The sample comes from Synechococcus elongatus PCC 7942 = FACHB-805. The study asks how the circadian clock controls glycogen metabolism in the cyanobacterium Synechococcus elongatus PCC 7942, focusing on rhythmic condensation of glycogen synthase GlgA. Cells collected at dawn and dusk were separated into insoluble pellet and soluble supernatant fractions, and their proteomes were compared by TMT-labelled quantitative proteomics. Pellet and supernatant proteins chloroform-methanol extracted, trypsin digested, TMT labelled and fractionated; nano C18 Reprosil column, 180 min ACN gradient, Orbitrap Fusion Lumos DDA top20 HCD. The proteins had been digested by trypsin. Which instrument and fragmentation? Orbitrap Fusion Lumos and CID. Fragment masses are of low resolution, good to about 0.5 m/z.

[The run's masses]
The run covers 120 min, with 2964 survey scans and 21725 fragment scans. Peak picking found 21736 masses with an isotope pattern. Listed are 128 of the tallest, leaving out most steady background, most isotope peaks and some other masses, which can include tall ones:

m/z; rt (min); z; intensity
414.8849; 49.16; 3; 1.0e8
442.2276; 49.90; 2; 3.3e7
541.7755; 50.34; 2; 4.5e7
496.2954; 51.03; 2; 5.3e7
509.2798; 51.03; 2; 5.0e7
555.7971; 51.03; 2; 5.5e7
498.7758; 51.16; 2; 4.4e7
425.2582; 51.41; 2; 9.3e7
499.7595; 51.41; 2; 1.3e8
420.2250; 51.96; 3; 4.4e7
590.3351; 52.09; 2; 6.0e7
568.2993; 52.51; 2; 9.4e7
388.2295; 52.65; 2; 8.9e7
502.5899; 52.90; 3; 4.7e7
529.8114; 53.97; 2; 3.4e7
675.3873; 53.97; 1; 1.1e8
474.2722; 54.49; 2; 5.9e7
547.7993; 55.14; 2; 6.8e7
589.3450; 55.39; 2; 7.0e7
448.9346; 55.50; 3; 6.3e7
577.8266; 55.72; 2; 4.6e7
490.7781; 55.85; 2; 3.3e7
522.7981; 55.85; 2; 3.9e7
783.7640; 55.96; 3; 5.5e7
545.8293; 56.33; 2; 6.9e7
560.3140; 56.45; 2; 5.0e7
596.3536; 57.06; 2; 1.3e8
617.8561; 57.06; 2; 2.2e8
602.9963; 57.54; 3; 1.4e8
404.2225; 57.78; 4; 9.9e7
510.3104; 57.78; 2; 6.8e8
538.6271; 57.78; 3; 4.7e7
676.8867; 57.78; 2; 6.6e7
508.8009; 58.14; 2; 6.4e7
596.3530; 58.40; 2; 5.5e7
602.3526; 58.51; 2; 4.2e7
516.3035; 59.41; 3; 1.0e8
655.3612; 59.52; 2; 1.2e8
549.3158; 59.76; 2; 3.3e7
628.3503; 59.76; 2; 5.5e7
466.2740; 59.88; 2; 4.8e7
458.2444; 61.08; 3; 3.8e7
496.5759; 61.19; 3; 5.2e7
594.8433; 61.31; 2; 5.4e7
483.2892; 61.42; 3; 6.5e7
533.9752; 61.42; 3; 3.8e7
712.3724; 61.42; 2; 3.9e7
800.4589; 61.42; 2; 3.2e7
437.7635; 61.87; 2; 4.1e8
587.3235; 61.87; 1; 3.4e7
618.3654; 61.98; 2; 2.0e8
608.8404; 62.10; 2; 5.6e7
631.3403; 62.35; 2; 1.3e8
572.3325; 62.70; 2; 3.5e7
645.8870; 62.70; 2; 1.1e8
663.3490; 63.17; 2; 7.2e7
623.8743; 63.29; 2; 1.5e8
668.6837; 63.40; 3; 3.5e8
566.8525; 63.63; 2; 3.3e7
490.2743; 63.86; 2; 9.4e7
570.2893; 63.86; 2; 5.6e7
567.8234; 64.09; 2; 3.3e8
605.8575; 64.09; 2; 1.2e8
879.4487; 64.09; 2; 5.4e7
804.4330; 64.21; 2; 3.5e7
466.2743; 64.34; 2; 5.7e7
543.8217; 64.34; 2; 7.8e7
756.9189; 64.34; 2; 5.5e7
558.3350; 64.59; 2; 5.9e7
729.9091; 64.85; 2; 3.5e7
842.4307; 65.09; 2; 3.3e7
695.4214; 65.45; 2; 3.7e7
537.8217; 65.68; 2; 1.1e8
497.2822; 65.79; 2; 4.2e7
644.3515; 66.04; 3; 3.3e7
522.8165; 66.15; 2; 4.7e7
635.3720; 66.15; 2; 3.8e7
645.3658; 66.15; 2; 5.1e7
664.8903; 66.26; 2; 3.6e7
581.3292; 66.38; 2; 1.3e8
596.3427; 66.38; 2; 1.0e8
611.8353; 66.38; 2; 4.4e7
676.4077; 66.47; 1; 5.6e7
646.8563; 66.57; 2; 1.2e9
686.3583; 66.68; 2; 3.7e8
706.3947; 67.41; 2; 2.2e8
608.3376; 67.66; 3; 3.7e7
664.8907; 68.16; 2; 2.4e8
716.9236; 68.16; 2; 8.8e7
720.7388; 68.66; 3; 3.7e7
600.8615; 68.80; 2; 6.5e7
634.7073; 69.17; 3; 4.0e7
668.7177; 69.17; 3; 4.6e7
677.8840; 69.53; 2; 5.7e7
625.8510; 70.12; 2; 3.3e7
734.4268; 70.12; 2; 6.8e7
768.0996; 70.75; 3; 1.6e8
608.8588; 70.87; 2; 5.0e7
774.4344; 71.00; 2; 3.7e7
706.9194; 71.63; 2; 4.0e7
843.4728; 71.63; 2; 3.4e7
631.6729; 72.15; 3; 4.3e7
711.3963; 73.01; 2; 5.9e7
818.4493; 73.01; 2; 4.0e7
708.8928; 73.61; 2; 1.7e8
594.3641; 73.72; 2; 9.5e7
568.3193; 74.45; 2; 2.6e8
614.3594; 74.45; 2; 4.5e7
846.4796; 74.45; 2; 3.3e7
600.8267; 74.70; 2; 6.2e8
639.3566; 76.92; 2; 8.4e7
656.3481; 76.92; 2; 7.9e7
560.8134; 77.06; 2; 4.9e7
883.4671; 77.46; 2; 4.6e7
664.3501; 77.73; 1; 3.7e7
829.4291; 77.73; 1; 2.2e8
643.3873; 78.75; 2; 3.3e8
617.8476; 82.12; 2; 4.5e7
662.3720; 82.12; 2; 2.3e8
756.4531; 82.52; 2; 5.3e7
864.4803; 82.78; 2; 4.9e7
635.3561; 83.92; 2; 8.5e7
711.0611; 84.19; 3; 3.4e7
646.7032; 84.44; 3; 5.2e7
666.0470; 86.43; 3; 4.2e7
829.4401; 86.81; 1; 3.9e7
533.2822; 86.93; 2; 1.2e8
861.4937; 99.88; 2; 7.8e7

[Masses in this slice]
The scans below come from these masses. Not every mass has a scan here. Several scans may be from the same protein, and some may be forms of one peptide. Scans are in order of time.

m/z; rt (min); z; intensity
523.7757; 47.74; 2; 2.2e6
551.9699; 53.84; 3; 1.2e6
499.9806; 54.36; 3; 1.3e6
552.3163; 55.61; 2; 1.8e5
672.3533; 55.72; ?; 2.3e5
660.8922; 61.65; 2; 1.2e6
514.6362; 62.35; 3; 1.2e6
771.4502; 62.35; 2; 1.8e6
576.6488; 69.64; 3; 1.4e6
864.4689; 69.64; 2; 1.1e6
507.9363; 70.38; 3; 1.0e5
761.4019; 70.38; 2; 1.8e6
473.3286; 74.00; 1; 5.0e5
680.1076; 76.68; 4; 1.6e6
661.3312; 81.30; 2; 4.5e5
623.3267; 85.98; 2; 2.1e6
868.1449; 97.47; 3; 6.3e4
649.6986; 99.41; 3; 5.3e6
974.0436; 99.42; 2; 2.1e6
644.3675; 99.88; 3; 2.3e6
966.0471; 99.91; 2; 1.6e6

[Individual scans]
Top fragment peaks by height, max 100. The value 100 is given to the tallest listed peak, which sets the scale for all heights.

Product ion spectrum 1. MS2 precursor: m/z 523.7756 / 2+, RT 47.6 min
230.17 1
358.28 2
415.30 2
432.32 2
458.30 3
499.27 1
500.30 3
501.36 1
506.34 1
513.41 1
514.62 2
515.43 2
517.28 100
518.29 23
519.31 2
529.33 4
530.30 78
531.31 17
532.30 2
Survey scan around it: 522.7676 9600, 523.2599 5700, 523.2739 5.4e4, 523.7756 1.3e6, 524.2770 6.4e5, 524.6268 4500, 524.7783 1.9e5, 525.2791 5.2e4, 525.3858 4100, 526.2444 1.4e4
Best match: [+229.1629]-QGDPGSTR
Estimated probability: 0.90
What each peak is: y5 at 517.28 | b3 at 530.30 | y5 iso1 at 518.29 | b3 iso1 at 531.31 | y5-NH3 at 500.30 | b1 at 358.28

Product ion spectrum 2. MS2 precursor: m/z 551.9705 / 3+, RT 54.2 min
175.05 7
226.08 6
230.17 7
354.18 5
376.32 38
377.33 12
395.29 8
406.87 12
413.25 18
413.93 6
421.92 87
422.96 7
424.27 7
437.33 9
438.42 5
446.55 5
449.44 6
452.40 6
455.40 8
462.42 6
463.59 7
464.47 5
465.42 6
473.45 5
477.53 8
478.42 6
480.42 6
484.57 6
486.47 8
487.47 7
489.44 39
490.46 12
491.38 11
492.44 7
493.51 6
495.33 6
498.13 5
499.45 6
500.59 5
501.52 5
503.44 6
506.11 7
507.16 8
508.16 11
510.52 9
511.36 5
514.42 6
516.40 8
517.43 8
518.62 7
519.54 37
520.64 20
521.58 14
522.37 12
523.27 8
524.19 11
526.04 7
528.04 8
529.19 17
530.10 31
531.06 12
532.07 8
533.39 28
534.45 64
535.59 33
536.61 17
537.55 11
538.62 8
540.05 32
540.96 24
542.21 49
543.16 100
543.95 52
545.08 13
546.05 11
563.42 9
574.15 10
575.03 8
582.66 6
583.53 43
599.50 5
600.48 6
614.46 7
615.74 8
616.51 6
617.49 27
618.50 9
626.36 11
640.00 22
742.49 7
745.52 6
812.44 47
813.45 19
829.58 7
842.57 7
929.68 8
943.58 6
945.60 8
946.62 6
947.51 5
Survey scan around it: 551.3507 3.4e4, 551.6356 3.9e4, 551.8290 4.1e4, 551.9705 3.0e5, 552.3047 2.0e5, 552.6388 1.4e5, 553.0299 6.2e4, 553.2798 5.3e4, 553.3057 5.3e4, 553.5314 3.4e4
Best match: [+229.1629]-GHSN[+0.9840]GEPQQIK[+229.1629]
Estimated probability: 0.98
What each peak is: y5++ at 421.92 | b6 at 812.44 | b9++ at 583.53 | y2 at 489.44 | y1 at 376.32 | b8++ at 519.54 | y3 at 617.49 | b10++ at 640.00 | b6 iso1 at 813.45 | b6++ at 406.87 | y1 iso1 at 377.33 | y2 iso1 at 490.46 | b4 at 626.36 | y3 iso1 at 618.50 | b8-H2O++ at 510.52 | y9++ at 615.74 | y6++ at 486.47 | b7++ at 455.40 | b2 at 424.27 | y5 at 842.57 | y4 at 745.52

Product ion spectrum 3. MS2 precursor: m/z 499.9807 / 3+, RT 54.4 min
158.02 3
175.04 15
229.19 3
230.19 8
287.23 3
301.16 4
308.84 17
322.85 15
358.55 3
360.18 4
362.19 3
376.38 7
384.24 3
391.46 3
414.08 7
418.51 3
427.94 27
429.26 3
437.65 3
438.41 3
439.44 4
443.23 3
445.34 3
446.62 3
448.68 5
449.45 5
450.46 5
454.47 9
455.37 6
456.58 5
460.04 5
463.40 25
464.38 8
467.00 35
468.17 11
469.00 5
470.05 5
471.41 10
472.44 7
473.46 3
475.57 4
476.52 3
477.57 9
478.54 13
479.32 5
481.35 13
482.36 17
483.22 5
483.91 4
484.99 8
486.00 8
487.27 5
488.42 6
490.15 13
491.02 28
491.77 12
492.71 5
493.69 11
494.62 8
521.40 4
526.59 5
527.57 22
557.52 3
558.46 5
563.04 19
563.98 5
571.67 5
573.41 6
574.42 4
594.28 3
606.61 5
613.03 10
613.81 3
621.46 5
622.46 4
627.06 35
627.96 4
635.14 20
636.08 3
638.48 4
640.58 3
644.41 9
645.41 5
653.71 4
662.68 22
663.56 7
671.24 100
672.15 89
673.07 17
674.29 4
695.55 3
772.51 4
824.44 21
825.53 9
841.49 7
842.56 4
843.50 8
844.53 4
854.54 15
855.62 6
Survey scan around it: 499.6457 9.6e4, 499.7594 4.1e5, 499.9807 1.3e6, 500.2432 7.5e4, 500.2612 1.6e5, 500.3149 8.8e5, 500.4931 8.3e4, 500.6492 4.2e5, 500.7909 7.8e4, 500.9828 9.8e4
Best match: [+229.1629]-GK[+229.1629]PLAQAQAR
Estimated probability: 0.99
What each peak is: b8++ at 627.06 | y8++ or b4++ at 427.94 | b5++ at 463.40 | b6++ at 527.57 | b9++ at 662.68 | b7++ at 563.04 | y6++ or b2++ at 322.85 | y1 at 175.04 | b4 or y8 at 854.54 | b5-H2O++ at 454.47 | b2 or y6 at 644.41 | y5 at 573.41 | y4 at 445.34

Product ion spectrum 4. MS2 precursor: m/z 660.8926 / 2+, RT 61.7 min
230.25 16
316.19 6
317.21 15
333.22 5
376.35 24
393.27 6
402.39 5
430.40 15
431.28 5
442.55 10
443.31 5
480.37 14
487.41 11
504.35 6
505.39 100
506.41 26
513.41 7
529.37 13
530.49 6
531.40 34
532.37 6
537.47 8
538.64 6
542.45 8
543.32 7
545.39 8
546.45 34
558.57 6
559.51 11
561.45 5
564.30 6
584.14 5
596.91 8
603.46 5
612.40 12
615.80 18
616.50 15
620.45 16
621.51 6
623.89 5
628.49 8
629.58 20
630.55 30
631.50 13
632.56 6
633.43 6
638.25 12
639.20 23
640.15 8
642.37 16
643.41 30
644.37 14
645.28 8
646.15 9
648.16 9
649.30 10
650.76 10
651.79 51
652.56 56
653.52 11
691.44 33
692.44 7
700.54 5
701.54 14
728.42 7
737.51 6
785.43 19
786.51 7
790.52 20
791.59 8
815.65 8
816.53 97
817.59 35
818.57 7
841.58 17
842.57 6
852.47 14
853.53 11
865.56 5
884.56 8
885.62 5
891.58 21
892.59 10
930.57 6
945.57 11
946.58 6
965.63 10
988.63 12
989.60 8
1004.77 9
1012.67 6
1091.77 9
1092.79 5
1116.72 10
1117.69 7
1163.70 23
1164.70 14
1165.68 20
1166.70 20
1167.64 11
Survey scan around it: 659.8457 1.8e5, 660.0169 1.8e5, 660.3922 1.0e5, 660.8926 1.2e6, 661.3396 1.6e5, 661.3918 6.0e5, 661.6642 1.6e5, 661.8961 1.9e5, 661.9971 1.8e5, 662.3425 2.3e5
Best match: [+229.1629]-SLTVADEK[+229.1629]
Estimated probability: 0.99
What each peak is: y2 at 505.39 | b6 at 816.53 | precursor-H2O++ at 651.79 | b6 iso1 at 817.59 | b3 at 531.40 | y4 at 691.44 | b4 at 630.55 | y2 iso1 at 506.41 | y1 at 376.35 | y6 at 891.58 | y5 at 790.52 | y3 at 620.45 | b2 at 430.40 | b1 at 317.21 | b5 at 701.54 | b4 iso1 at 631.50 | b4-H2O at 612.40 | y2-H2O at 487.41 | b7 at 945.57 | y6 iso1 at 892.59 | y7 at 1004.77 | y5 iso1 at 791.59 | y4 iso1 at 692.44 | b3-H2O at 513.41 | b3 iso1 at 532.37 | b7 iso1 at 946.58 | y3 iso1 at 621.51 | b2 iso1 at 431.28 | y3-NH3 at 603.46 | a2 at 402.39

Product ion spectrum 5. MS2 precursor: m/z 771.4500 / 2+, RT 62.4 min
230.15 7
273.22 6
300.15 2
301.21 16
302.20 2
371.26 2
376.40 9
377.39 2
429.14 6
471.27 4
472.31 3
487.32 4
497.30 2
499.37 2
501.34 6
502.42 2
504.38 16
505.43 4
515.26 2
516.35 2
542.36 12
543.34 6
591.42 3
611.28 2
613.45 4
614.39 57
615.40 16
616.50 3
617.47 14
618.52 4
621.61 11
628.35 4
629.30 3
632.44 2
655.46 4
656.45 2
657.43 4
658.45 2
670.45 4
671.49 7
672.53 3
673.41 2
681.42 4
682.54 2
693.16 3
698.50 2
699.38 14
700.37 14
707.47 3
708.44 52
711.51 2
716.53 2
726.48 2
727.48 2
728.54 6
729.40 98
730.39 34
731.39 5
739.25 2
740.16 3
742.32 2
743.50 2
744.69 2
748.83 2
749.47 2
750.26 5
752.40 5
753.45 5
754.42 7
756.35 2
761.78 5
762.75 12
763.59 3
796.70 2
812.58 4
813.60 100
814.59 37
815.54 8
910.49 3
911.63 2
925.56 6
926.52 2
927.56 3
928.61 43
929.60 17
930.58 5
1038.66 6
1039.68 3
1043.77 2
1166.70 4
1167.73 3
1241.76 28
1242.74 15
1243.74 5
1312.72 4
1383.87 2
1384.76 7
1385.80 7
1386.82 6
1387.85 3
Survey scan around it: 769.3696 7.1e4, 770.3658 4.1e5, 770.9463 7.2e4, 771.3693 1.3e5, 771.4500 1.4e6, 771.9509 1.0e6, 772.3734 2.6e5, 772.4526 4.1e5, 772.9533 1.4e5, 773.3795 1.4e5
Best match: [+229.1629]-APTDDPVIQK[+229.1629]
Estimated probability: 0.99
What each peak is: y5 at 813.60 | b5 at 729.40 | b4 at 614.39 | y6 at 928.61 | y5 iso1 at 814.59 | b5 iso1 at 730.39 | y9 at 1241.76 | y6 iso1 at 929.60 | b4 iso1 at 615.40 | b1 at 301.21 | y2 at 504.38 | y9 iso1 at 1242.74 | y3 at 617.47 | precursor-H2O++ at 762.75 | y9++ at 621.61 | y1 at 376.40 | b8 at 1038.66 | a1 at 273.22 | b7 at 925.56 | y2-NH3 at 487.32 | b9 at 1166.70 | a3 at 471.27 | y2 iso1 at 505.43 | y3 iso1 at 618.52 | b8 iso1 at 1039.68 | b9 iso1 at 1167.73 | y4 at 716.53 | b7 iso1 at 926.52 | y4-H2O at 698.50 | y1 iso1 at 377.39 | b3 at 499.37

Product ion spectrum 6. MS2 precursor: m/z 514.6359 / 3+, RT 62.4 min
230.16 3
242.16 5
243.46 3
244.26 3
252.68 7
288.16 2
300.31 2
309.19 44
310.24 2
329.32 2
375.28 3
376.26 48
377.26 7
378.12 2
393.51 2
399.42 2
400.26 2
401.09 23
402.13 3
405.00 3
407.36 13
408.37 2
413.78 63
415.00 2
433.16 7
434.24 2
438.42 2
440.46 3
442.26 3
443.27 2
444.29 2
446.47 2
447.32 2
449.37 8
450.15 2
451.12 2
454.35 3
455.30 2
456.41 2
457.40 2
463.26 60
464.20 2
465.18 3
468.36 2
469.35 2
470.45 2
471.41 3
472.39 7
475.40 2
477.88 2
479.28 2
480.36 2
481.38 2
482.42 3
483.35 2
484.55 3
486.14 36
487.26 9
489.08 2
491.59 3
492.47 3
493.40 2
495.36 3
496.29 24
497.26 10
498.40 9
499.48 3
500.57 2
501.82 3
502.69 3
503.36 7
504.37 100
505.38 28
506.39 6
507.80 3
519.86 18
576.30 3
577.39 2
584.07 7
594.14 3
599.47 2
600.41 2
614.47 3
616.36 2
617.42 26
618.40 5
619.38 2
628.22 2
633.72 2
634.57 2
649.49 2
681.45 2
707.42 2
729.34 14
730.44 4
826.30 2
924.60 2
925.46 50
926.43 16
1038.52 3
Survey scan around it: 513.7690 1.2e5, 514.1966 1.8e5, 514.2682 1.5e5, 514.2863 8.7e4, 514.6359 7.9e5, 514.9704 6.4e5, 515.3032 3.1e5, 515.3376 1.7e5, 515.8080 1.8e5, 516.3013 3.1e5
The same neutral mass as scan 5, at another charge and at about the same time. Recurring here: scan 5's b4, b5, b7, b8, y1, y2 and y3.
Best match: [+229.1629]-APTDDPVIQK[+229.1629]
Estimated probability: 0.99
What each peak is: y2 at 504.37 | b6++ at 413.78 | b7++ at 463.26 | b7 at 925.46 | y1 at 376.26 | y3++ at 309.19 | y2 iso1 at 505.38 | y3 at 617.42 | b8++ at 519.86 | b7 iso1 at 926.43 | b5 at 729.34 | y5++ at 407.36 | y1 iso1 at 377.26 | y3 iso1 at 618.40 | b5 iso1 at 730.44 | b8 at 1038.52 | b4 at 614.47 | y3-NH3 at 600.41

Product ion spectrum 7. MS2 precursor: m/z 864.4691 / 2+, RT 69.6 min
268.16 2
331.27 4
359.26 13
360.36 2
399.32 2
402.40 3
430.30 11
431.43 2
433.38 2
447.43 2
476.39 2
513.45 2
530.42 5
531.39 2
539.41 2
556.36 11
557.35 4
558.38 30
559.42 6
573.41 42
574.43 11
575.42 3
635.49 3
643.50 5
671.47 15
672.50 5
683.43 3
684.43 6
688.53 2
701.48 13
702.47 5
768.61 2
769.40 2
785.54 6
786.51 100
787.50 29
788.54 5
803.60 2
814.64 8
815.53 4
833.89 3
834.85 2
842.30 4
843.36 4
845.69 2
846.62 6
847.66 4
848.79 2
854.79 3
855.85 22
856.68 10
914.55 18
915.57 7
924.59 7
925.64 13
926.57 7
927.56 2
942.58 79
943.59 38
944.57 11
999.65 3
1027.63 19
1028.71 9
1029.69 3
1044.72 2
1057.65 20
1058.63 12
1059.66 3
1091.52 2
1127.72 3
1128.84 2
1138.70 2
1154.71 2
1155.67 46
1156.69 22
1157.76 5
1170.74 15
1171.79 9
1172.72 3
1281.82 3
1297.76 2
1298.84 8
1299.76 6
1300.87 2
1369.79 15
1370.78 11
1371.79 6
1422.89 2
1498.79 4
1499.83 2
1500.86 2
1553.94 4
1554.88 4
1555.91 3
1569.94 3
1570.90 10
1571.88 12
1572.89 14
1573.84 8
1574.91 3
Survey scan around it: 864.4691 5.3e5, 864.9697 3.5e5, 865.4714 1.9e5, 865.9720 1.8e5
Best match: [+229.1629]-EAQIDQIQPGLMR
Estimated probability: 0.99
What each peak is: b5 at 786.51 | y8 at 942.58 | b8 at 1155.67 | y5 at 573.41 | y8 iso1 at 943.59 | b3 at 558.38 | b5 iso1 at 787.50 | precursor-H2O++ at 855.85 | b8 iso1 at 1156.69 | y9 at 1057.65 | b7 at 1027.63 | b6 at 914.55 | b4 at 671.47 | y12 at 1369.79 | y10 at 1170.74 | y8-NH3 at 925.64 | y6 at 701.48 | b1 at 359.26 | y9 iso1 at 1058.63 | y5-NH3 at 556.36 | y12 iso1 at 1370.78 | y5 iso1 at 574.43 | b2 at 430.30 | b7 iso1 at 1028.71 | y10 iso1 at 1171.79 | y11 at 1298.84 | y7 at 814.64 | y8-H2O at 924.59 | b6 iso1 at 915.57 | y8-NH3 iso1 at 926.57 | y6-NH3 at 684.43 | b3 iso1 at 559.42 | y11 iso1 at 1299.76 | b4 iso1 at 672.50 | y6 iso1 at 702.47 | a3 at 530.42 | a4 at 643.50 | y5-NH3 iso1 at 557.35 | b12 at 1553.94 | b12 iso1 at 1554.88 | y7 iso1 at 815.53 | a1 at 331.27 | a7 at 999.65 | a8 at 1127.72 | y6-H2O at 683.43 | b5-NH3 at 769.40 | b8-NH3 at 1138.70 | b2 iso1 at 431.43 | y4 at 476.39 | b5-H2O at 768.61 | b11 at 1422.89 | b1 iso1 at 360.36

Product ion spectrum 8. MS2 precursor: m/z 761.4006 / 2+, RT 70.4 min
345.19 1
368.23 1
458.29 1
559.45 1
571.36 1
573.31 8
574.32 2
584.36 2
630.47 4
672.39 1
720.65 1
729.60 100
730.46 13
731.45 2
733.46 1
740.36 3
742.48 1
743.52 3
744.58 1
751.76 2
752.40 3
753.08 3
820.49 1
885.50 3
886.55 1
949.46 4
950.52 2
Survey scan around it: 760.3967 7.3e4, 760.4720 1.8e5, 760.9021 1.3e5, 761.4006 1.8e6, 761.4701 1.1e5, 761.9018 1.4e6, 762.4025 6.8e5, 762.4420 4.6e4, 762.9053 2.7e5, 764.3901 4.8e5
Best match: [+229.1629]-DLDAM[+15.9949]FPAAVAR
Estimated probability: 0.90
What each peak is: b3 at 573.31 | y9 at 949.46 | precursor-H2O++ at 752.40 | y9 iso1 at 950.52 | b3 iso1 at 574.32

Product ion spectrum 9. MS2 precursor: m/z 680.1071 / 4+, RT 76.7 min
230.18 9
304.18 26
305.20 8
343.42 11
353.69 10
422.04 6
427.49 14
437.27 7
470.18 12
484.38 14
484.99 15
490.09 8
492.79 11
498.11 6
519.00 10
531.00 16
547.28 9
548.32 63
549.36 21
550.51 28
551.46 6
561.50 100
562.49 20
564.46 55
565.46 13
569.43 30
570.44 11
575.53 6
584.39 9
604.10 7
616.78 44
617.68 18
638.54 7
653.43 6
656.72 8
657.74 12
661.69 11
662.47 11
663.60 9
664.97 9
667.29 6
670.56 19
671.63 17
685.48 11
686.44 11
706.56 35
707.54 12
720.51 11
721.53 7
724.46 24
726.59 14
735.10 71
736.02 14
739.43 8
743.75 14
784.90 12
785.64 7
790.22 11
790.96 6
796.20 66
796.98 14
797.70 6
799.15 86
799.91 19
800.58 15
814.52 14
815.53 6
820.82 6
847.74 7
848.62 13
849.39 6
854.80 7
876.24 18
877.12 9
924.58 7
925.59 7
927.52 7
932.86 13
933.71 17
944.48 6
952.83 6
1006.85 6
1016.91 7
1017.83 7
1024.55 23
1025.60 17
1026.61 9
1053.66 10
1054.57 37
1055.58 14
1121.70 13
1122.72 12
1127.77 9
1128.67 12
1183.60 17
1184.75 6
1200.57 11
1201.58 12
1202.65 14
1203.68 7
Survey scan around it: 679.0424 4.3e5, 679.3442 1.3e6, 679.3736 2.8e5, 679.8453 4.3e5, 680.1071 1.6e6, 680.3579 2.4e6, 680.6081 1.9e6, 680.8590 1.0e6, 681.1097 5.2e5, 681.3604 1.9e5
Best match: [+229.1629]-LLLHFNC[+57.0215]PEDQPPIEHPYLR
Estimated probability: 0.99
What each peak is: y9++ at 561.50 | b11++ at 799.15 | b10++ at 735.10 | y13++ at 796.20 | y4 at 548.32 | b7++ at 564.46 | b4 at 706.56 | b3 at 569.43 | y8 at 1024.55 | y4 iso1 at 549.36 | y14++ at 876.24 | y8 iso1 at 1025.60 | y6 at 814.52 | b6++ at 484.38 | b5++ at 427.49 | y9 at 1121.70 | y15++ at 932.86 | y9 iso1 at 1122.72 | b4 iso1 at 707.54 | y5 at 685.48 | b3 iso1 at 570.44 | b1 or y5++ at 343.42 | b7 at 1127.77 | b12++ at 847.74 | y7 at 927.52 | b14++ at 952.83 | y6 iso1 at 815.53 | y5-H2O at 667.29

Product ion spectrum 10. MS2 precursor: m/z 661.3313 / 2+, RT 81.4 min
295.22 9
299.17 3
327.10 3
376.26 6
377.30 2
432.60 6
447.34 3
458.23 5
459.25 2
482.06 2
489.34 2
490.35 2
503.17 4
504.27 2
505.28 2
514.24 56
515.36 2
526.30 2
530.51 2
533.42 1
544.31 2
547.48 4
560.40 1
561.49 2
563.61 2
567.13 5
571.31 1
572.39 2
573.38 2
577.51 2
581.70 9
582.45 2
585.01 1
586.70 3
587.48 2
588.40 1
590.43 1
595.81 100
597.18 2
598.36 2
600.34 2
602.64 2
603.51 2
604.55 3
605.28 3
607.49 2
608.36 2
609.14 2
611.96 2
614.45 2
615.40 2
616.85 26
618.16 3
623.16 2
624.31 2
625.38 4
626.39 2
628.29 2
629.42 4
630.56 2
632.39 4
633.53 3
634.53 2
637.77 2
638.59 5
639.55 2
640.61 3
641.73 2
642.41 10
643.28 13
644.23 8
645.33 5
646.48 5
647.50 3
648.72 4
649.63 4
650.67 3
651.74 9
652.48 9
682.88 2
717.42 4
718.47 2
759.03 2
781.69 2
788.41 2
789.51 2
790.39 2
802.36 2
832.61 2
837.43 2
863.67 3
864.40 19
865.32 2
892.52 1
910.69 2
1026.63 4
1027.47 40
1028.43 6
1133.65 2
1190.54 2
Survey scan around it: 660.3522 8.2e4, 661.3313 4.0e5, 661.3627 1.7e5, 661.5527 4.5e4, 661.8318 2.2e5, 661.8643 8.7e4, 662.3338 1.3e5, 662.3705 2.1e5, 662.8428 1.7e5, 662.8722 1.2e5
Best match: [+229.1629]-ASTDLM[+15.9949]YYI
Estimated probability: 0.90
What each peak is: b7 at 1027.47 | b6 at 864.40 | precursor-H2O++ at 652.48 | y2 at 295.22 | b7 iso1 at 1028.43 | y3 at 458.23 | b5 at 717.42 | y4 at 605.28 | b3 at 489.34 | b6 iso1 at 865.32 | b8 at 1190.54 | b5 iso1 at 718.47 | y3 iso1 at 459.25

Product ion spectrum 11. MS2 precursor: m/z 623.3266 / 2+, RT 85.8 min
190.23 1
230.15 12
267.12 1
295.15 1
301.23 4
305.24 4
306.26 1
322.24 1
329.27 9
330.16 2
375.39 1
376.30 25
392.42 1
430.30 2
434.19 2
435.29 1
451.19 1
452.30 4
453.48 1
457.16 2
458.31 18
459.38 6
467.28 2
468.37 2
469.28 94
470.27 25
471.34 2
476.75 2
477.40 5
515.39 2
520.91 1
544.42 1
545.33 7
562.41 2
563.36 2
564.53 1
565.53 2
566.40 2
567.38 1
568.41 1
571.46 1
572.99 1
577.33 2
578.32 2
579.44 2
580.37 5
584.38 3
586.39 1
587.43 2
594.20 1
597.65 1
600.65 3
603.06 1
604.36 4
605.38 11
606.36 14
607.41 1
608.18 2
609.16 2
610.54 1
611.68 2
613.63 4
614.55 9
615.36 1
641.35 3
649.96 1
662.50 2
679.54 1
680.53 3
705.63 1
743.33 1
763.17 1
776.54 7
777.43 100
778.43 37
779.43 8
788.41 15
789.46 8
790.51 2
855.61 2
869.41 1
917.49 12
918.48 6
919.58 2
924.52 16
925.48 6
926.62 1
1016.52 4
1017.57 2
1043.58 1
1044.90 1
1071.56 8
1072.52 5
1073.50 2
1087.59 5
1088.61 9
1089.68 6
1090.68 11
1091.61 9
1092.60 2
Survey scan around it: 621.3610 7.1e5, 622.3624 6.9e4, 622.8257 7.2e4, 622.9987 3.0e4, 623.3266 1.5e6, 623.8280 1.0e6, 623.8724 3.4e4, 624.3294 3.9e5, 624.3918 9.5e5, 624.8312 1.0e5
Best match: [+229.1629]-VEFGDFFR
Estimated probability: 0.99
What each peak is: b5 at 777.43 | y3 at 469.28 | b5 iso1 at 778.43 | y3 iso1 at 470.27 | b2 at 458.31 | b6 at 924.52 | y6 at 788.41 | y7 at 917.49 | b3 at 605.38 | precursor-H2O++ at 614.55 | b1 at 329.27 | b7 at 1071.56 | y6 iso1 at 789.46 | y7 iso1 at 918.48 | b6 iso1 at 925.48 | b7 iso1 at 1072.52 | a1 at 301.23 | y2-NH3 at 305.24 | y3-NH3 at 452.30 | y5 at 641.35 | y4 at 584.38 | b3-H2O at 587.43 | a2 at 430.30 | b4 at 662.50 | y3-NH3 iso1 at 453.48

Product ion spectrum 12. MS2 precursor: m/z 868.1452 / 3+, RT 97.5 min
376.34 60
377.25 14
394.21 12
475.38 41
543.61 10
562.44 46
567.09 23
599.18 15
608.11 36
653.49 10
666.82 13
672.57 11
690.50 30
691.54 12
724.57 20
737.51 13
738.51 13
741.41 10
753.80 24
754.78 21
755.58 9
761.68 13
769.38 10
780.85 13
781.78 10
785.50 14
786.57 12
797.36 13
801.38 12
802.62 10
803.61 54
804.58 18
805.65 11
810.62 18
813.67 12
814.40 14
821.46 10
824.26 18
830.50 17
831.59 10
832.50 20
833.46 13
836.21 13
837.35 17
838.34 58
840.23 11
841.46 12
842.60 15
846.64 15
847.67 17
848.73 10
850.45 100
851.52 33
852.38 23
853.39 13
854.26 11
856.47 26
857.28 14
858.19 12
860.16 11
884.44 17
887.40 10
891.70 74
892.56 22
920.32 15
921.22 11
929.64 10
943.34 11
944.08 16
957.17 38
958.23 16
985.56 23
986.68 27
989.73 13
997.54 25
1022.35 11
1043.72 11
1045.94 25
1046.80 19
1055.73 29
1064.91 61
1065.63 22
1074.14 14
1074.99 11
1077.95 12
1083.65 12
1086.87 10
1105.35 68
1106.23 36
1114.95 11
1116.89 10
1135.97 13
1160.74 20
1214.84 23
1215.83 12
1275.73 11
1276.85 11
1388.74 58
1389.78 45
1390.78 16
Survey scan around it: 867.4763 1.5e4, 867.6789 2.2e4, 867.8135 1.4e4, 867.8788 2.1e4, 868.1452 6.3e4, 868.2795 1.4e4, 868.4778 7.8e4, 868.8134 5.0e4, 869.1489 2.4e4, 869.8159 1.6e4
Best match: [+229.1629]-DQTYFLYDLPQSVLQSVK[+229.1629]
Estimated probability: 0.99
What each peak is: b13-H2O++ at 891.70 | b17-H2O++ at 1105.35 | b16++ at 1064.91 | y1 at 376.34 | b9 at 1388.74 | y5 at 803.61 | y3 at 562.44 | b9 iso1 at 1389.78 | y2 at 475.38 | b14++ at 957.17 | y9++ at 608.11 | y4 at 690.50 | a5 at 856.47 | b6 at 997.54 | y9 at 1214.84 | y16++ at 1065.63 | b7 at 1160.74 | y5 iso1 at 804.58 | b5 at 884.44 | y1 iso1 at 377.25 | b4 at 737.51 | y7 at 989.73 | y4 iso1 at 691.54 | y9 iso1 at 1215.83 | y13++ at 860.16 | b8 iso1 at 1276.85 | b8 at 1275.73

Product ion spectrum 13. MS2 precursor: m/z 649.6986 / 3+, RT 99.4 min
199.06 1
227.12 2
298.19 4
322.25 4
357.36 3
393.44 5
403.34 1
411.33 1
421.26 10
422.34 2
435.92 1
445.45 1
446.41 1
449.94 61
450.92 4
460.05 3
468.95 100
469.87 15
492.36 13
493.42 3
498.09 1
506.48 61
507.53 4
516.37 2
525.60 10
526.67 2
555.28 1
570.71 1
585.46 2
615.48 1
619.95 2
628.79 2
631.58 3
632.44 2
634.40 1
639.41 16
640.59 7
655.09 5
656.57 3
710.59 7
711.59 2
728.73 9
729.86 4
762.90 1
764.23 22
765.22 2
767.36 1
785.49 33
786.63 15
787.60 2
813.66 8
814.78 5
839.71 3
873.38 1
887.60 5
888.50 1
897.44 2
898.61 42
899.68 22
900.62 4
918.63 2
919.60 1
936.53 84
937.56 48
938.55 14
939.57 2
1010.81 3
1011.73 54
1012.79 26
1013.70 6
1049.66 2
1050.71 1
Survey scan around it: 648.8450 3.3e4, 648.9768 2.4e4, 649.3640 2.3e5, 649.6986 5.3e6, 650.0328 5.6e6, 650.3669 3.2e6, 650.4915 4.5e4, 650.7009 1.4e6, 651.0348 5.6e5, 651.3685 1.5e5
Best match: [+229.1629]-ELLAELLPEAFAVM[+15.9949]R
Estimated probability: 0.99
What each peak is: y8++ at 468.95 | y8 at 936.53 | b7++ at 506.48 | b6++ at 449.94 | b7 at 1011.73 | y8 iso1 at 937.56 | b6 at 898.61 | b5 at 785.49 | b7 iso1 at 1012.79 | b12++ at 764.23 | b6 iso1 at 899.68 | y5 at 639.41 | b5 iso1 at 786.63 | y4 at 492.36 | y3 at 421.26 | y9++ at 525.60 | b11++ at 728.73 | b13++ at 813.66 | y5 iso1 at 640.59 | b10++ at 655.09 | y2 at 322.25 | y4 iso1 at 493.42 | b4 at 656.57 | y3 iso1 at 422.34 | y9 at 1049.66 | y9 iso1 at 1050.71

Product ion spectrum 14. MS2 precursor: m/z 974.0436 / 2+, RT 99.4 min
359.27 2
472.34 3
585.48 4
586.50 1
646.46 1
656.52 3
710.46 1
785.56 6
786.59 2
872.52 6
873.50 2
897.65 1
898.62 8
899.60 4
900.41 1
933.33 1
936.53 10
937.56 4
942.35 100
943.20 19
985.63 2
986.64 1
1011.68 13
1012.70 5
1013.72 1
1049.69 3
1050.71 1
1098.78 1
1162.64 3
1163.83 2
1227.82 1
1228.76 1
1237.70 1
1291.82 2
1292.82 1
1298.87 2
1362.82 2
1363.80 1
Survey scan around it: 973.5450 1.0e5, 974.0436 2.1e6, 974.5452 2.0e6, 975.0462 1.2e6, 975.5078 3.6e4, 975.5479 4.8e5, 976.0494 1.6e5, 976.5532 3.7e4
Same neutral mass as scan 13, at another charge and at about the same time. Recurring here: that scan's b4, b5, b6, b7, y8 and y9.
Best match: [+229.1629]-ELLAELLPEAFAVM[+15.9949]R
Estimated probability: 0.99
What each peak is: b7 at 1011.68 | y8 at 936.53 | b6 at 898.62 | b5 at 785.56 | b7 iso1 at 1012.70 | y8 iso1 at 937.56 | b3 at 585.48 | b6 iso1 at 899.60 | b2 at 472.34 | b4 at 656.52 | y9 at 1049.69 | y10 at 1162.64 | y12 at 1362.82 | b5 iso1 at 786.59 | y10 iso1 at 1163.83 | b1 at 359.27 | y9 iso1 at 1050.71 | b3 iso1 at 586.50 | y12 iso1 at 1363.80 | y6 at 710.46

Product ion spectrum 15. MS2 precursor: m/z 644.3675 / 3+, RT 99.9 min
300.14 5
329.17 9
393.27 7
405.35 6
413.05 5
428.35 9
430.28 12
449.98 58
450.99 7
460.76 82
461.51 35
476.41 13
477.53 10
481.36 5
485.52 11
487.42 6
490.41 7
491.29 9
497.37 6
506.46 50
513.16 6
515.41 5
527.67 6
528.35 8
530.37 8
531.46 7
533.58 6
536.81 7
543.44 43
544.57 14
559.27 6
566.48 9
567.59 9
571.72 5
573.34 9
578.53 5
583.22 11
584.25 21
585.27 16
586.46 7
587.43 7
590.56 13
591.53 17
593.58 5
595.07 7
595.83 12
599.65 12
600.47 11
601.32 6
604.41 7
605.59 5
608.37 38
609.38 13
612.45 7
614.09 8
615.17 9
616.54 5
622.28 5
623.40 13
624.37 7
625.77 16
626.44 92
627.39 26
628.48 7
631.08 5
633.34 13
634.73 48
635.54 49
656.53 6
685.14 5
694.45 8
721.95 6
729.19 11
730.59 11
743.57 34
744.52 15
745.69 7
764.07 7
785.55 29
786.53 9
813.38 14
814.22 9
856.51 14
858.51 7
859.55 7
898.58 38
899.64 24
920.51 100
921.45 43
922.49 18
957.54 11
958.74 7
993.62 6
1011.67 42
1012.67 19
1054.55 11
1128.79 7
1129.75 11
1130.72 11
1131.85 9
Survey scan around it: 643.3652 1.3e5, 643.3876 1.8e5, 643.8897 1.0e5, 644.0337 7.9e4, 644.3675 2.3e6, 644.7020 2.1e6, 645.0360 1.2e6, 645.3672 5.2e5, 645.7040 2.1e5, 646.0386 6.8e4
Against scan 14, this peptide measures about 15.99 Da lighter. The peaks in common include scan 14's b4, b5, b6 and b7. Shifted by that mass: that scan's y6 to 694.45, y8 to 920.51.
Best match: [+229.1629]-ELLAELLPEAFAVMR
Estimated probability: 0.99
What each peak is: y8 at 920.51 | y8++ at 460.76 | b6++ at 449.98 | b7++ at 506.46 | y8 iso1 at 921.45 | b7 at 1011.67 | b6 at 898.58 | b5 at 785.55 | b6 iso1 at 899.64 | b7 iso1 at 1012.67 | y5 at 623.40 | y4 at 476.41 | y13++ at 730.59 | b5 iso1 at 786.53 | y6 at 694.45 | b12++ at 764.07 | b7-H2O at 993.62 | y3 at 405.35 | b4 at 656.53

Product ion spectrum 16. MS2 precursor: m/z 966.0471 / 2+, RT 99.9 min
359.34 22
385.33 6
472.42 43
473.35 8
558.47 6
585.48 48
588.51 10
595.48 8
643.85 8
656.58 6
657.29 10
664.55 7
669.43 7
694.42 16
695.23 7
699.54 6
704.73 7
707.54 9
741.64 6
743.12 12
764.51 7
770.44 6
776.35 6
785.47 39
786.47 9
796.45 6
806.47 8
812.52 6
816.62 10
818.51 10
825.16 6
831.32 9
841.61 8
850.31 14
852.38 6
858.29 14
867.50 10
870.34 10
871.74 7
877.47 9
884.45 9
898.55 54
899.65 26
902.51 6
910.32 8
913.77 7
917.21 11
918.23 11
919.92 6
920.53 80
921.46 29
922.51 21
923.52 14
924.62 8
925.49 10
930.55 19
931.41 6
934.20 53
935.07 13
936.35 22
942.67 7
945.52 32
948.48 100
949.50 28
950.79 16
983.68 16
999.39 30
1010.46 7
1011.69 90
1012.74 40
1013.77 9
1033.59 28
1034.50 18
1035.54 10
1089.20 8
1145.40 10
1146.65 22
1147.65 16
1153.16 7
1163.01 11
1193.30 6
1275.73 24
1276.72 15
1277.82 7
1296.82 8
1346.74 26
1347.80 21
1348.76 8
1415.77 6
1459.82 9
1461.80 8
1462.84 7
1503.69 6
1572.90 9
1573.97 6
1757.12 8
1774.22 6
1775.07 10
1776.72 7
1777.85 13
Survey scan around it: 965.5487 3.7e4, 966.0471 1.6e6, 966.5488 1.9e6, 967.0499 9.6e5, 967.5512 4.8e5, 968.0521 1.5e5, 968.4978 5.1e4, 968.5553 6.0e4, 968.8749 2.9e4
The same neutral mass as scan 15, at another charge and at about the same time. The peaks in common include that scan's b4, b5, b6, b7, y6 and y8.
Best match: [+229.1629]-ELLAELLPEAFAVMR
Estimated probability: 0.99
What each peak is: b7 at 1011.69 | y8 at 920.53 | b6 at 898.55 | b3 at 585.48 | b2 at 472.42 | b7 iso1 at 1012.74 | b5 at 785.47 | y8 iso1 at 921.46 | y9 at 1033.59 | b6 iso1 at 899.65 | y12 at 1346.74 | y11 at 1275.73 | b1 at 359.34 | y10 at 1146.65 | y12 iso1 at 1347.80 | y9 iso1 at 1034.50 | y6 at 694.42 | a7 at 983.68 | y10 iso1 at 1147.65 | y11 iso1 at 1276.72 | b5 iso1 at 786.47 | y13 at 1459.82 | y14 at 1572.90 | b2 iso1 at 473.35 | y7-NH3 at 806.47 | b14 at 1757.12 | y6 iso1 at 695.23 | y14 iso1 at 1573.97 | y8-H2O at 902.51 | b4 at 656.58

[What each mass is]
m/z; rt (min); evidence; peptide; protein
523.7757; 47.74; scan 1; [+229.1629]-QGDPGSTR; secA
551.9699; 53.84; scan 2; [+229.1629]-GHSN[+0.9840]GEPQQIK[+229.1629]; Transcriptional regulator, BadM/Rrf2 family (Q31N74)
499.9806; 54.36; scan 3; [+229.1629]-GK[+229.1629]PLAQAQAR; mut3G
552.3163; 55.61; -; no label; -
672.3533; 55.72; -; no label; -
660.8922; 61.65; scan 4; [+229.1629]-SLTVADEK[+229.1629]; groEL2
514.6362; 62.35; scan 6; [+229.1629]-APTDDPVIQK[+229.1629]; secA
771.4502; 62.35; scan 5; [+229.1629]-APTDDPVIQK[+229.1629]; secA
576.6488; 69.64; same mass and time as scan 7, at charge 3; [+229.1629]-EAQIDQIQPGLMR; secA
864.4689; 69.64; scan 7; [+229.1629]-EAQIDQIQPGLMR; secA
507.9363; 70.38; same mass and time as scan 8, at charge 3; [+229.1629]-DLDAM[+15.9949]FPAAVAR; chorismate mutase (Q31LX4)
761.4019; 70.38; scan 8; [+229.1629]-DLDAM[+15.9949]FPAAVAR; chorismate mutase (Q31LX4)
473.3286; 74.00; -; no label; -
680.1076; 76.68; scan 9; [+229.1629]-LLLHFNC[+57.0215]PEDQPPIEHPYLR; chorismate mutase (Q31LX4)
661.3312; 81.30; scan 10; [+229.1629]-ASTDLM[+15.9949]YYI; Transcriptional regulator, BadM/Rrf2 family (Q31N74)
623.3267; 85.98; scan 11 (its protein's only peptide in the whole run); [+229.1629]-VEFGDFFR; Glycerophosphoryl diester phosphodiesterase membrane domain-containing protein (Q31RA4) (rests on one peptide)
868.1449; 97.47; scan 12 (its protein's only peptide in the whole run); [+229.1629]-DQTYFLYDLPQSVLQSVK[+229.1629]; mnmA (rests on one peptide)
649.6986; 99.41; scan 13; [+229.1629]-ELLAELLPEAFAVM[+15.9949]R; secA
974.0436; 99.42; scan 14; [+229.1629]-ELLAELLPEAFAVM[+15.9949]R; secA
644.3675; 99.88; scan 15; [+229.1629]-ELLAELLPEAFAVMR; secA
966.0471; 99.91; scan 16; [+229.1629]-ELLAELLPEAFAVMR; secA

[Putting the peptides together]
- Scans 1, 5, 6, 7, 13, 14, 15 and 16: 4 peptides of Protein translocase subunit SecA (secA, Q55357). These scans cover residues 62-76, 621-630, 683-690 and 854-866 of its 948 residues.
- Scans 2 and 10: 2 peptides of Transcriptional regulator, BadM/Rrf2 family (Synpcc7942_1465, Q31N74). These scans cover residues 25-35 and 143-151 of its 151 residues.
- Scans 8 and 9: 2 peptides of chorismate mutase (Synpcc7942_1915, Q31LX4). These scans cover residues 54-65 and 93-112 of its 130 residues.